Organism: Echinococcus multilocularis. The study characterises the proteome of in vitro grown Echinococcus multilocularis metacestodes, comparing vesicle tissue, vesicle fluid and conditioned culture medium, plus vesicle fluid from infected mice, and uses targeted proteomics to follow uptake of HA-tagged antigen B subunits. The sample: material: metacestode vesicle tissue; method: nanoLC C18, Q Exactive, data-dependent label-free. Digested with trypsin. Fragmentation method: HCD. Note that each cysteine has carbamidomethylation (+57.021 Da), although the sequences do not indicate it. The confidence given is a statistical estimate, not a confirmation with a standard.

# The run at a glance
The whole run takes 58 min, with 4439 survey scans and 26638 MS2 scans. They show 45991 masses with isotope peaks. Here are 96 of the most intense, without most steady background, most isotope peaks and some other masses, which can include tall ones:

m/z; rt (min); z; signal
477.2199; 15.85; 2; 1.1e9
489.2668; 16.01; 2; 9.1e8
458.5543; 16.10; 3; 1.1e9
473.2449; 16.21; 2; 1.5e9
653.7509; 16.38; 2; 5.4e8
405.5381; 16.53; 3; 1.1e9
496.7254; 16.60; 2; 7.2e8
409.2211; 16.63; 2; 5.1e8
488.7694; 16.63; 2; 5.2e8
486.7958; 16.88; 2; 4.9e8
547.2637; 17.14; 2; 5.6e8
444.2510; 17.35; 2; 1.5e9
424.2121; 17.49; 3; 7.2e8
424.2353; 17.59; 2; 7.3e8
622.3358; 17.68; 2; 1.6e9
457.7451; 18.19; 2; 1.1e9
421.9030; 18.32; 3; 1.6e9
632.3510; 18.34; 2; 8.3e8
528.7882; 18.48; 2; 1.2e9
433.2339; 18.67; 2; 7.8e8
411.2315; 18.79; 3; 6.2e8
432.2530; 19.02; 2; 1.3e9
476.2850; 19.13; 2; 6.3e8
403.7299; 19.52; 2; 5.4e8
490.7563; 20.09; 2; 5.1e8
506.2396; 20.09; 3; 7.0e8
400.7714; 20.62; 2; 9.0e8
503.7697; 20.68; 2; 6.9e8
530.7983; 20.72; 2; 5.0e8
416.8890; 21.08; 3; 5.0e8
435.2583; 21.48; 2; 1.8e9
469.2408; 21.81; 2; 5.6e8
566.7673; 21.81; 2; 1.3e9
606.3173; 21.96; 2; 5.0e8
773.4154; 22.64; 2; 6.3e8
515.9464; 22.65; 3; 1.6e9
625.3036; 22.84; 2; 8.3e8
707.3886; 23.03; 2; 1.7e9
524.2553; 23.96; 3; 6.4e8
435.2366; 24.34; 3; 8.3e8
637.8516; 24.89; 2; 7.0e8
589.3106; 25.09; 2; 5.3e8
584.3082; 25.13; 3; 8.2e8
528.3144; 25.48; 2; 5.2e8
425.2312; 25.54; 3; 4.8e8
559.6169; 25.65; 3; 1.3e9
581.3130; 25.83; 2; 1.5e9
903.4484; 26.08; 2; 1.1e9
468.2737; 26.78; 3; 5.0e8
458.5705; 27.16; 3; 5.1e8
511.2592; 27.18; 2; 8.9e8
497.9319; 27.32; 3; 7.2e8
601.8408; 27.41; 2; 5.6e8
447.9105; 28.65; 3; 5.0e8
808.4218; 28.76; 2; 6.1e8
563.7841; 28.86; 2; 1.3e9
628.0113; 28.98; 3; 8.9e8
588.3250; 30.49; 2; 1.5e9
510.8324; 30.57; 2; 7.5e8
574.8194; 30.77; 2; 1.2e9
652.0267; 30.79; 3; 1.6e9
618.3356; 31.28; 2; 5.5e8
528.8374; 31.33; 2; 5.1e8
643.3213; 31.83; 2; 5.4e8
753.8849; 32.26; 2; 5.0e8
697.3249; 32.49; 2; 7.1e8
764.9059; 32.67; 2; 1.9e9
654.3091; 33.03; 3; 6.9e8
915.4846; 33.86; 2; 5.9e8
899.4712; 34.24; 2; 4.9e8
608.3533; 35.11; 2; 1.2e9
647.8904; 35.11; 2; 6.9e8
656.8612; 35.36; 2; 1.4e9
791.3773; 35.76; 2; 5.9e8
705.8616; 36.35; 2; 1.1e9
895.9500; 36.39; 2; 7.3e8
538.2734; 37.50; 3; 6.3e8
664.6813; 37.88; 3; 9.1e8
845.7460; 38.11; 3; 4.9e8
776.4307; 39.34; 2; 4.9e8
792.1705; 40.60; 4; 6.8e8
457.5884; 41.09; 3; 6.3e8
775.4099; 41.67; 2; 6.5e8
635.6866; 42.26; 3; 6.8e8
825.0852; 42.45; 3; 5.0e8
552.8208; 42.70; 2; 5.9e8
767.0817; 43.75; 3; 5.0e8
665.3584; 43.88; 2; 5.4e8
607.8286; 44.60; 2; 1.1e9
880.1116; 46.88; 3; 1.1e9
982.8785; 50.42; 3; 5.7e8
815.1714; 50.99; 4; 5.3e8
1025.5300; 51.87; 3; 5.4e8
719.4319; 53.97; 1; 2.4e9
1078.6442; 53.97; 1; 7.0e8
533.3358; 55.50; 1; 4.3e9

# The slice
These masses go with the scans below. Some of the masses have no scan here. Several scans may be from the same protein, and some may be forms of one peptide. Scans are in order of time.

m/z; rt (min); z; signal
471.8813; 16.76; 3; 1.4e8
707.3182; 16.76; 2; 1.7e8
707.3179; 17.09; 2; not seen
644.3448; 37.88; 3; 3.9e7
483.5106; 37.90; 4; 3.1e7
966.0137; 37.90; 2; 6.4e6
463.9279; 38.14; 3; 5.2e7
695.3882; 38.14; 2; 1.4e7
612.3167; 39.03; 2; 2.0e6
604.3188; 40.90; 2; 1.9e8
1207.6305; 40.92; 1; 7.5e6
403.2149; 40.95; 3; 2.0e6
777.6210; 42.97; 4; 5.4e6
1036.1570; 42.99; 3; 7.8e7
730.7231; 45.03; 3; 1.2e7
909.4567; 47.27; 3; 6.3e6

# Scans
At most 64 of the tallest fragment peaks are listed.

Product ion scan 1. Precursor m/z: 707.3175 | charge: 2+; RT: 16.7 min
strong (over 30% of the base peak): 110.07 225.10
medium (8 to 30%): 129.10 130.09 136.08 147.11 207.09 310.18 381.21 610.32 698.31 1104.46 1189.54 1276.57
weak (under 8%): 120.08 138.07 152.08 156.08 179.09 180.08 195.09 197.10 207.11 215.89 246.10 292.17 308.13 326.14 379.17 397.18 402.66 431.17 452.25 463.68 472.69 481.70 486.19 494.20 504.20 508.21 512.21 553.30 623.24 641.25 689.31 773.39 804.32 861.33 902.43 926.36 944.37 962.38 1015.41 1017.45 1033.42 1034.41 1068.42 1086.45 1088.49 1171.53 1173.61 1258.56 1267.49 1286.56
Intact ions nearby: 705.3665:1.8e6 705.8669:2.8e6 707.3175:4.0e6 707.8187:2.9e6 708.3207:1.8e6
Best hit: HSTADEYGTAAYK (99%)
Protein: Actin modulator protein (EmuJ_000882500, A0A068Y8T5)
Peak assignments:
* 110.07 = imm H
* 129.10 = y1-H2O
* 130.09 = y1-NH3
* 136.08 = imm Y
* 147.11 = y1
* 197.10 = a2
* 207.09 = b2-H2O
* 225.10 = b2
* 292.17 = y2-H2O
* 308.13 = b3-H2O
* 310.18 = y2
* 326.14 = b3
* 379.17 = b4-H2O
* 381.21 = y3
* 397.18 = b4
* 402.66 = b7++
* 431.17 = b8++
* 452.25 = y4
* 472.69 = b9-H2O++
* 481.70 = b9++
* 494.20 = b5-H2O
* 508.21 = b10-H2O++
* 512.21 = b5
* 553.30 = y5
* 610.32 = y6
* 623.24 = b6-H2O
* 641.25 = b6
* 698.31 = precursor-H2O++
* 804.32 = b7
* 861.33 = b8
* 902.43 = y8
* 944.37 = b9-H2O
* 962.38 = b9
* 1015.41 = b10-H2O
* 1017.45 = y9
* 1033.42 = b10
* 1086.45 = b11-H2O
* 1088.49 = y10
* 1104.46 = b11
* 1171.53 = y11-H2O
* 1189.54 = y11
* 1258.56 = y12-H2O
* 1276.57 = y12

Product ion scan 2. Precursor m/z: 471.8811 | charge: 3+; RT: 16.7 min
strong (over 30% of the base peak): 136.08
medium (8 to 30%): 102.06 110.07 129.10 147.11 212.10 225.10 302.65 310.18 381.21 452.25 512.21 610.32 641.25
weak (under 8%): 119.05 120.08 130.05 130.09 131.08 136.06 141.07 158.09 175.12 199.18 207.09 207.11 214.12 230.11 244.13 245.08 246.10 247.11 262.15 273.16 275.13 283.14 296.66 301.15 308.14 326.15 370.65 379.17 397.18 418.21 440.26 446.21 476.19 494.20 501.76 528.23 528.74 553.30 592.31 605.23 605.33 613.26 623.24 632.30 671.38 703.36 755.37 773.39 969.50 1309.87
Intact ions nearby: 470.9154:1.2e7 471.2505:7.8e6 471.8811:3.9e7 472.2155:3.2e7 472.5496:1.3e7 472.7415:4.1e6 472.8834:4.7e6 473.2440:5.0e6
Same neutral mass as scan 1, in a different charge state and at about the same time. Recurring here: scan 1's b5, b6, y1, y2, y3, y4, y5 and y6.
Best hit: HSTADEYGTAAYK (99%)
Protein: Actin modulator protein (EmuJ_000882500, A0A068Y8T5)
Peak assignments:
* 102.06 = imm E
* 110.07 = imm H
* 129.10 = y1-H2O
* 130.09 = y1-NH3
* 136.08 = imm Y
* 147.11 = y1
* 207.09 = b2-H2O
* 212.10 = internal-GTA-H2O
* 225.10 = b2
* 230.11 = internal-GTA
* 244.13 = internal-TAA
* 245.08 = internal-DE
* 296.66 = y6-H2O++
* 301.15 = internal-GTAA
* 308.14 = b3-H2O
* 310.18 = y2
* 326.15 = b3
* 379.17 = b4-H2O
* 381.21 = y3
* 397.18 = b4
* 452.25 = y4
* 494.20 = b5-H2O
* 512.21 = b5
* 553.30 = y5
* 592.31 = y6-H2O
* 610.32 = y6
* 613.26 = a6
* 623.24 = b6-H2O
* 641.25 = b6
* 755.37 = y7-H2O
* 773.39 = y7

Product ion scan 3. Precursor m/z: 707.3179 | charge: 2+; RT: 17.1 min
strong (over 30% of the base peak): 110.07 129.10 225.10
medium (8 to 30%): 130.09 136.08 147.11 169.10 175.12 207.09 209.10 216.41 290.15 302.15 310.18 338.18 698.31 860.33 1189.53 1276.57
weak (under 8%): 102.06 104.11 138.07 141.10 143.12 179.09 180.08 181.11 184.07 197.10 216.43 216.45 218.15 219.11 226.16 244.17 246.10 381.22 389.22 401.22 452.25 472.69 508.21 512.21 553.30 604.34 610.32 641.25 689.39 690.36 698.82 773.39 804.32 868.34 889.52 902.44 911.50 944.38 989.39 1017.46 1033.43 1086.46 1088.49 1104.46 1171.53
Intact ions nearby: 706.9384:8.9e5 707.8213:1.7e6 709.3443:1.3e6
Same neutral mass as scan 2, at another charge and at about the same time. Recurring here: scan 2's b6, y1, y2, y3, y4, y5, y6 and y7.
Best hit: HSTADEYGTAAYK (99%)
Protein: Actin modulator protein (EmuJ_000882500, A0A068Y8T5)
Peak assignments:
* 102.06 = imm E
* 110.07 = imm H
* 129.10 = y1-H2O
* 130.09 = y1-NH3
* 136.08 = imm Y
* 147.11 = y1
* 197.10 = a2
* 207.09 = b2-H2O
* 225.10 = b2
* 310.18 = y2
* 381.22 = y3
* 452.25 = y4
* 472.69 = b9-H2O++
* 508.21 = b10-H2O++
* 512.21 = b5
* 553.30 = y5
* 610.32 = y6
* 641.25 = b6
* 698.31 = precursor-H2O++
* 773.39 = y7
* 804.32 = b7
* 902.44 = y8
* 944.38 = b9-H2O
* 1017.46 = y9
* 1033.43 = b10
* 1086.46 = b11-H2O
* 1088.49 = y10
* 1104.46 = b11
* 1171.53 = y11-H2O
* 1189.53 = y11
* 1276.57 = y12

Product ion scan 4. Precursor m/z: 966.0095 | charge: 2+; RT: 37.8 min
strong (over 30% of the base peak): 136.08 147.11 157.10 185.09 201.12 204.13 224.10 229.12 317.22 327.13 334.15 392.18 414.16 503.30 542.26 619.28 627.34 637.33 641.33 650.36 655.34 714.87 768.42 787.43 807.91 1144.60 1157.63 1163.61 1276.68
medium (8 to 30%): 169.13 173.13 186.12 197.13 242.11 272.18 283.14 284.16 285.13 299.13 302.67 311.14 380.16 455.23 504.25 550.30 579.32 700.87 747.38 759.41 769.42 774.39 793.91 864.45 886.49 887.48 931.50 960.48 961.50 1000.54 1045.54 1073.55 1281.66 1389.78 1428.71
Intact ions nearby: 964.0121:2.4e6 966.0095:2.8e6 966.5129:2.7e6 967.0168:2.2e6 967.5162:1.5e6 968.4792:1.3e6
Best hit: SPGGDKLLYNVHFWIGK (99%)
Protein: Actin modulator protein (EmuJ_000882500, A0A068Y8T5)
Peak assignments:
* 136.08 = imm Y
* 147.11 = y1
* 157.10 = a2
* 185.09 = b2
* 186.12 = y2-H2O
* 204.13 = y2
* 224.10 = b3-H2O
* 242.11 = b3
* 285.13 = internal-HF
* 299.13 = b4
* 317.22 = y3
* 327.13 = internal-PGGD
* 334.15 = internal-FW
* 414.16 = b5
* 455.23 = internal-PGGDK
* 503.30 = y4
* 542.26 = b6
* 637.33 = b7-H2O
* 641.33 = b12++
* 650.36 = y5
* 655.34 = b7
* 714.87 = b13++
* 768.42 = b8
* 787.43 = y6
* 807.91 = b14++
* 864.45 = b15++
* 886.49 = y7
* 887.48 = y7 M+1
* 1000.54 = y8
* 1045.54 = b10
* 1144.60 = b11
* 1163.61 = y9
* 1276.68 = y10
* 1281.66 = b12
* 1389.78 = y11

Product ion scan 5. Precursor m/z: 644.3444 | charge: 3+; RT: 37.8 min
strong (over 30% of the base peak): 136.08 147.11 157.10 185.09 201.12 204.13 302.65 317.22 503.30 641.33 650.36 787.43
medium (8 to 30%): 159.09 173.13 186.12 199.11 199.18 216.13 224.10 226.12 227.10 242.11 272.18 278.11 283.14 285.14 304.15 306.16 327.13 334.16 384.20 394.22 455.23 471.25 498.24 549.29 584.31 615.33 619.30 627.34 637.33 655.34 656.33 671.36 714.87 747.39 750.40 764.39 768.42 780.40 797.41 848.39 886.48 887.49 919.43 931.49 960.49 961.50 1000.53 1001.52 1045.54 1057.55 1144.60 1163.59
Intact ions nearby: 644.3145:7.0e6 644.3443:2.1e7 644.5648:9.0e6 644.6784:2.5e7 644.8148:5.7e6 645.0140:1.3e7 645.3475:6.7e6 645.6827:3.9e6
Same neutral mass as scan 4, in a different charge state and at about the same time. Recurring here: that scan's y2, y3, y4, y5, y6, y7, y8 and y9.
Best hit: SPGGDKLLYNVHFWIGK (99%)
Protein: Actin modulator protein (EmuJ_000882500, A0A068Y8T5)
Peak assignments:
* 136.08 = imm Y
* 147.11 = y1
* 157.10 = a2
* 159.09 = imm W
* 185.09 = b2
* 186.12 = y2-H2O
* 204.13 = y2
* 224.10 = b3-H2O
* 242.11 = b3
* 278.11 = internal-YN
* 285.14 = internal-HF
* 317.22 = y3
* 327.13 = internal-PGGD
* 334.16 = internal-FW
* 384.20 = internal-VHF
* 394.22 = y6++
* 455.23 = internal-PGGDK
* 498.24 = internal-NVHF
* 503.30 = y4
* 615.33 = y16+++
* 637.33 = b7-H2O
* 641.33 = b12++
* 650.36 = y5
* 655.34 = b7
* 714.87 = b13++
* 750.40 = b8-H2O
* 768.42 = b8
* 787.43 = y6
* 886.48 = y7
* 887.49 = y7 M+1
* 931.49 = b9
* 1000.53 = y8
* 1045.54 = b10
* 1144.60 = b11
* 1163.59 = y9

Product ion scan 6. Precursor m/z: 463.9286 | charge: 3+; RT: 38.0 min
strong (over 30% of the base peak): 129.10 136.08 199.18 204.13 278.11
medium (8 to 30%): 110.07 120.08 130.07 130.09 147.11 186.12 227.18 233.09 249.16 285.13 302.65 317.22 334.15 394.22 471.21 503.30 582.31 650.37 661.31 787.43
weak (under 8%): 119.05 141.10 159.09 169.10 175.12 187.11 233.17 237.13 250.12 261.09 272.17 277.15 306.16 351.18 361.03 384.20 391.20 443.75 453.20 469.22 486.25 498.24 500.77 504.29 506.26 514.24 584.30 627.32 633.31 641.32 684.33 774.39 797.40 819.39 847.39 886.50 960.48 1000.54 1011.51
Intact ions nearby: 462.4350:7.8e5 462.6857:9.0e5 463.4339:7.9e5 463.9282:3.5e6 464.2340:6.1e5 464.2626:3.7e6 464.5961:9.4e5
Against scan 4, this peptide measures about 541.24 Da lighter. Shared peaks include that scan's y1, y2, y3, y4, y5, y6, y7 and y8. Shifted by that mass: that scan's b10 to 504.29 (b4 here).
Best hit: LLYNVHFWIGK (99%)
Protein: Actin modulator protein (EmuJ_000882500, A0A068Y8T5)
Peak assignments:
* 110.07 = imm H
* 120.08 = imm F
* 129.10 = y1-H2O
* 130.09 = y1-NH3
* 136.08 = imm Y
* 147.11 = y1
* 159.09 = imm W
* 186.12 = y2-H2O
* 187.11 = y2-NH3
* 199.18 = a2
* 204.13 = y2
* 227.18 = b2
* 237.13 = internal-VH
* 249.16 = internal-LY-CO
* 250.12 = internal-YN-CO
* 277.15 = internal-LY
* 278.11 = internal-YN
* 285.13 = internal-HF
* 306.16 = internal-FW-CO
* 317.22 = y3
* 334.15 = internal-FW
* 351.18 = internal-NVH
* 384.20 = internal-VHF
* 391.20 = internal-LYN
* 394.22 = y6++
* 443.75 = y7++
* 471.21 = internal-HFW
* 498.24 = internal-NVHF
* 500.77 = y8++
* 503.30 = y4
* 504.29 = b4
* 514.24 = internal-YNVH
* 582.31 = y9++
* 584.30 = internal-HFWI
* 650.37 = y5
* 787.43 = y6
* 886.50 = y7
* 1000.54 = y8

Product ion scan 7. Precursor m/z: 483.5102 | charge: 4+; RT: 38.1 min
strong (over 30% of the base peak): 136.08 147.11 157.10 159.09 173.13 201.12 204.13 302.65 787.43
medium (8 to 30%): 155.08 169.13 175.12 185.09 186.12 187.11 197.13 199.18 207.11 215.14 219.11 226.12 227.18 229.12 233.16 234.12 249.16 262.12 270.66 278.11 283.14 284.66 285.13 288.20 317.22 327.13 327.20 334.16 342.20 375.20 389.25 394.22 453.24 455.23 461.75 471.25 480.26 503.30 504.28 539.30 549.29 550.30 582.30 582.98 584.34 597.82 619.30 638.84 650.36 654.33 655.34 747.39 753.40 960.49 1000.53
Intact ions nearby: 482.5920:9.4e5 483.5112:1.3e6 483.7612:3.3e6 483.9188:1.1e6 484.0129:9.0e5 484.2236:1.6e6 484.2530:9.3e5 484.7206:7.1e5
Same neutral mass as scan 5, in a different charge state and at about the same time. Recurring here: scan 5's y1, y2, y3, y4, y5, y6, y6++ and y8.
Best hit: SPGGDKLLYNVHFWIGK (99%)
Protein: Actin modulator protein (EmuJ_000882500, A0A068Y8T5)
Peak assignments:
* 136.08 = imm Y
* 147.11 = y1
* 155.08 = internal-PG
* 157.10 = a2
* 159.09 = imm W
* 185.09 = b2
* 186.12 = y2-H2O
* 187.11 = y2-NH3
* 199.18 = internal-LL-CO
* 204.13 = y2
* 227.18 = internal-LL
* 278.11 = internal-YN
* 285.13 = internal-HF
* 317.22 = y3
* 327.13 = internal-PGGD
* 334.16 = internal-FW
* 394.22 = y6++
* 455.23 = internal-PGGDK
* 461.75 = y16++++
* 503.30 = y4
* 582.30 = y9++
* 582.98 = y15+++
* 638.84 = y10++
* 650.36 = y5
* 655.34 = b7
* 787.43 = y6
* 1000.53 = y8
Probably mixed in: NFIIDQVDDTLR, charge 3, m/z 483.58; its peaks: y1 175.12, b2 262.12, y2 288.20, b3 375.20, y3 389.25, y4 504.28, y5 619.30

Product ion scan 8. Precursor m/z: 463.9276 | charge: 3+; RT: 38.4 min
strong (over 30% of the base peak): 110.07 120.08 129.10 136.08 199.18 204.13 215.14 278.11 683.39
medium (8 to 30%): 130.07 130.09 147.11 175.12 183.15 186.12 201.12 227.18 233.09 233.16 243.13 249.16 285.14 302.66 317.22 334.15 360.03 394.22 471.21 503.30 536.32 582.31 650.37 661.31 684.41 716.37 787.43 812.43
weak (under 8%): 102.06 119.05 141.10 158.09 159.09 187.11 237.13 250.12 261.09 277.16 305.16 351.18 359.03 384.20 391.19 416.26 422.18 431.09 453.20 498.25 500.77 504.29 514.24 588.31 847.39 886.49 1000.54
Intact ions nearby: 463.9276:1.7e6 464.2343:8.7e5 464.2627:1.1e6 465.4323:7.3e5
The same precursor as scan 6 and at about the same time. Recurring here: that scan's y4, y5, y6, y6++, y7, y8, y8++ and y9++.
Best hit: LLYNVHFWIGK (99%)
Protein: Actin modulator protein (EmuJ_000882500, A0A068Y8T5)
Peak assignments:
* 110.07 = imm H
* 120.08 = imm F
* 129.10 = y1-H2O
* 130.09 = y1-NH3
* 136.08 = imm Y
* 147.11 = y1
* 159.09 = imm W
* 186.12 = y2-H2O
* 187.11 = y2-NH3
* 199.18 = a2
* 204.13 = y2
* 227.18 = b2
* 237.13 = internal-VH
* 249.16 = internal-LY-CO
* 250.12 = internal-YN-CO
* 277.16 = internal-LY
* 278.11 = internal-YN
* 285.14 = internal-HF
* 317.22 = y3
* 334.15 = internal-FW
* 351.18 = internal-NVH
* 384.20 = internal-VHF
* 394.22 = y6++
* 471.21 = internal-HFW
* 498.25 = internal-NVHF
* 500.77 = y8++
* 503.30 = y4
* 504.29 = b4
* 514.24 = internal-YNVH
* 582.31 = y9++
* 650.37 = y5
* 787.43 = y6
* 886.49 = y7
* 1000.54 = y8

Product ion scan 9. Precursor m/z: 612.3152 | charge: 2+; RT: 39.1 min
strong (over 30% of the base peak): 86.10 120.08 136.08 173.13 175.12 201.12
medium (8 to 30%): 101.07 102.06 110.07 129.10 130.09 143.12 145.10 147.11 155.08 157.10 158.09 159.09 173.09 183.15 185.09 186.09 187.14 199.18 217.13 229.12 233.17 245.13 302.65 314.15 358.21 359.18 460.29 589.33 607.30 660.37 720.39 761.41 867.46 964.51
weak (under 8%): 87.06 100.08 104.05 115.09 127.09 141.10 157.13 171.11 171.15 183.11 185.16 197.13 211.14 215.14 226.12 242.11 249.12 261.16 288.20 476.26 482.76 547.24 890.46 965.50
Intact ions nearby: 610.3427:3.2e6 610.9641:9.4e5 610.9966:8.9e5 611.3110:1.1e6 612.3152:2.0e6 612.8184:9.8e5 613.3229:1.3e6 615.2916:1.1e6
Best hit: ATSPFLM[+15.9949]VWR (90%); alternatively ATSPFLMVW[+15.9949]R (10%)
The site of the modification is ambiguous.
Protein: Actin modulator protein (EmuJ_000882500, A0A068Y8T5)
Peak assignments, taking the likeliest candidate:
* 86.10 = imm L/I
* 104.05 = imm M
* 120.08 = imm F
* 145.10 = a2
* 155.08 = b2-H2O
* 157.10 = internal-SP-CO
* 158.09 = y1-NH3
* 159.09 = imm W
* 173.09 = b2
* 175.12 = y1
* 185.09 = internal-SP
* 217.13 = internal-PF-CO
* 233.17 = internal-FL-CO
* 242.11 = b3-H2O
* 245.13 = internal-PF
* 261.16 = internal-FL
* 358.21 = internal-PFL
* 482.76 = y7++
* 607.30 = y4
* 720.39 = y5
* 867.46 = y6
* 964.51 = y7

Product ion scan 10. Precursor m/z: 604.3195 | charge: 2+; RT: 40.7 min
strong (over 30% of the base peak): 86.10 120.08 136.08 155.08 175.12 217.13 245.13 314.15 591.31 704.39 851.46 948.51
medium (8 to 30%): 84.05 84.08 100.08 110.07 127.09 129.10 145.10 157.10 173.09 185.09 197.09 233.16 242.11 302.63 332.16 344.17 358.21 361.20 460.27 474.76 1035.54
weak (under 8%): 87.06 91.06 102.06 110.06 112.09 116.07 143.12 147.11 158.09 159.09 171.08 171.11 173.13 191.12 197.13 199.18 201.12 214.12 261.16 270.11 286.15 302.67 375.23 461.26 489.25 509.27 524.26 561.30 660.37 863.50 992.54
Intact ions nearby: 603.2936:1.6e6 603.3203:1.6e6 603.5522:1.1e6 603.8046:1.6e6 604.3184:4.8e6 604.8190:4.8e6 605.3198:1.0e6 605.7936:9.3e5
Relative to scan 9, the neutral mass is about 15.99 Da lighter. Recurring here: scan 9's b2 and y1. Moved by the same mass, divided by the ion's charge: that scan's y4 to 591.31, y5 to 704.39, y6 to 851.46, y7 to 948.51, y7++ to 474.76.
Best hit: ATSPFLMVWR (99%)
Protein: Actin modulator protein (EmuJ_000882500, A0A068Y8T5)
Peak assignments:
* 86.10 = imm L/I
* 112.09 = imm R-NH3
* 120.08 = imm F
* 145.10 = a2
* 155.08 = b2-H2O
* 157.10 = internal-SP-CO
* 158.09 = y1-NH3
* 159.09 = imm W
* 173.09 = b2
* 175.12 = y1
* 185.09 = internal-SP
* 217.13 = internal-PF-CO
* 233.16 = internal-FL-CO
* 242.11 = b3-H2O
* 245.13 = internal-PF
* 261.16 = internal-FL
* 286.15 = internal-VW
* 314.15 = internal-SPF-H2O
* 332.16 = internal-SPF
* 344.17 = y2-NH3
* 358.21 = internal-PFL
* 361.20 = y2
* 460.27 = y3
* 474.76 = y7++
* 489.25 = internal-PFLM
* 509.27 = y8-H2O++
* 591.31 = y4
* 704.39 = y5
* 851.46 = y6
* 948.51 = y7
* 1035.54 = y8

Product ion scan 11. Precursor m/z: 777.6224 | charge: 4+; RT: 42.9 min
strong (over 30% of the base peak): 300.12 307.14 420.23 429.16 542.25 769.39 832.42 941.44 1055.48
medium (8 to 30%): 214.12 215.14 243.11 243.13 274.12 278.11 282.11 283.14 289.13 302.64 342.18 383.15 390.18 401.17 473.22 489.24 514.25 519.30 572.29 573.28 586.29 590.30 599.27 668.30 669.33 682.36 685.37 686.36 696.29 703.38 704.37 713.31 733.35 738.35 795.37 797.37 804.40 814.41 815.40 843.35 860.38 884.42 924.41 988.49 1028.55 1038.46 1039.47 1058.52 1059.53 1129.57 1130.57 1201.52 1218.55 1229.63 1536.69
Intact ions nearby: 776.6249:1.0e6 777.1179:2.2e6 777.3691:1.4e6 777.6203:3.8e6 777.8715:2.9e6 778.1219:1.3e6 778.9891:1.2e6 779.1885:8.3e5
Best hit: VNQFTLEPVPSDEIGNFYNGDSYVICK picked at isotope +2 (99%)
Protein: Actin modulator protein (EmuJ_000882500, A0A068Y8T5)
Peak assignments:
* 214.12 = b2
* 215.14 = internal-TL
* 243.11 = internal-NQ
* 243.13 = internal-LE
* 274.12 = internal-IC
* 278.11 = internal-YN
* 282.11 = internal-PSD-H2O
* 289.13 = y2-H2O
* 300.12 = internal-PSD
* 307.14 = y2
* 342.18 = b3
* 420.23 = y3
* 429.16 = internal-PSDE
* 489.24 = b4
* 519.30 = y4
* 542.25 = internal-PSDEI
* 572.29 = b5-H2O
* 590.30 = b5
* 599.27 = internal-PSDEIG
* 682.36 = y5
* 685.37 = b6-H2O
* 686.36 = b6-NH3
* 703.38 = b6
* 769.39 = y6
* 814.41 = b7-H2O
* 815.40 = b7-NH3
* 832.42 = b7
* 884.42 = y7
* 924.41 = y8-NH3
* 941.44 = y8
* 1028.55 = b9
* 1038.46 = y9-NH3
* 1039.47 = y18++
* 1055.48 = y9
* 1201.52 = y10-NH3
* 1218.55 = y10
* 1536.69 = y13

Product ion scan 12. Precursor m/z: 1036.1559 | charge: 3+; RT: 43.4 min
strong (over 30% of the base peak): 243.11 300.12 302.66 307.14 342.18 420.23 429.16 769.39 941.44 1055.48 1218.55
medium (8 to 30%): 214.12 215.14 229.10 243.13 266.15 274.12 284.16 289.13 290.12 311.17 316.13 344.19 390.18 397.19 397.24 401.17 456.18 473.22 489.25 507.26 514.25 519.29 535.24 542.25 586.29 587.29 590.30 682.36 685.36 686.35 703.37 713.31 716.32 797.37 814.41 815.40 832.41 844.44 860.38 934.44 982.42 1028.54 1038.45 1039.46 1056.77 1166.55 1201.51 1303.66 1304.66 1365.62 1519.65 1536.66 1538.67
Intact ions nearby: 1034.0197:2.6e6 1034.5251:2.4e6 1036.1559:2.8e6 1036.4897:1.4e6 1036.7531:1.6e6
Best hit: VNQFTLEPVPSDEIGNFYNGDSYVICK picked at isotope +1 (99%)
Protein: Actin modulator protein (EmuJ_000882500, A0A068Y8T5)
Peak assignments:
* 214.12 = b2
* 215.14 = internal-TL
* 243.11 = internal-NQ
* 243.13 = internal-LE
* 266.15 = internal-VPS-H2O
* 274.12 = internal-IC
* 284.16 = internal-VPS
* 289.13 = y2-H2O
* 290.12 = y2-NH3
* 300.12 = internal-PSD
* 307.14 = y2
* 342.18 = b3
* 390.18 = internal-NQF
* 420.23 = y3
* 429.16 = internal-PSDE
* 489.25 = b4
* 519.29 = y4
* 542.25 = internal-PSDEI
* 590.30 = b5
* 682.36 = y5
* 685.36 = b6-H2O
* 686.35 = b6-NH3
* 703.37 = b6
* 769.39 = y6
* 814.41 = b7-H2O
* 815.40 = b7-NH3
* 832.41 = b7
* 941.44 = y8
* 982.42 = y17-NH3++
* 1028.54 = b9
* 1038.45 = y9-NH3
* 1039.46 = y18++
* 1055.48 = y9
* 1201.51 = y10-NH3
* 1218.55 = y10
* 1365.62 = y11
* 1519.65 = y13-NH3
* 1536.66 = y13

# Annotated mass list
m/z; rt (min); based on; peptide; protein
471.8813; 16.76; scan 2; HSTADEYGTAAYK; Actin modulator protein (A0A068Y8T5)
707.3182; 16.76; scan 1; HSTADEYGTAAYK; Actin modulator protein (A0A068Y8T5)
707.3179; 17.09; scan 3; HSTADEYGTAAYK; Actin modulator protein (A0A068Y8T5)
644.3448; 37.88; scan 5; SPGGDKLLYNVHFWIGK; Actin modulator protein (A0A068Y8T5)
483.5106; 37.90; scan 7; SPGGDKLLYNVHFWIGK; Actin modulator protein (A0A068Y8T5)
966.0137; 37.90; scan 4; SPGGDKLLYNVHFWIGK; Actin modulator protein (A0A068Y8T5)
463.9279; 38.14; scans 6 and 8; LLYNVHFWIGK; Actin modulator protein (A0A068Y8T5)
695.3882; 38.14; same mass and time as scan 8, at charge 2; LLYNVHFWIGK; Actin modulator protein (A0A068Y8T5)
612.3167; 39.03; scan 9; ATSPFLM[+15.9949]VWR (site uncertain); Actin modulator protein (A0A068Y8T5)
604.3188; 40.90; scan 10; ATSPFLMVWR; Actin modulator protein (A0A068Y8T5)
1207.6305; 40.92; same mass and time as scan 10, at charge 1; ATSPFLMVWR; Actin modulator protein (A0A068Y8T5)
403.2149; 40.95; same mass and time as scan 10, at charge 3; ATSPFLMVWR; Actin modulator protein (A0A068Y8T5)
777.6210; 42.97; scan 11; VNQFTLEPVPSDEIGNFYNGDSYVICK picked at isotope +2; Actin modulator protein (A0A068Y8T5)
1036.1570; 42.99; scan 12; VNQFTLEPVPSDEIGNFYNGDSYVICK picked at isotope +1; Actin modulator protein (A0A068Y8T5)
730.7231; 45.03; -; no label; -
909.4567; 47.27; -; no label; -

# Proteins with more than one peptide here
- Scans 1, 2, 3, 4, 5, 6, 7, 8, 9, 10, 11 and 12: 5 peptides of Actin modulator protein (EmuJ_000882500, A0A068Y8T5). These scans cover residues 87-123 and 127-156 of its 408 residues.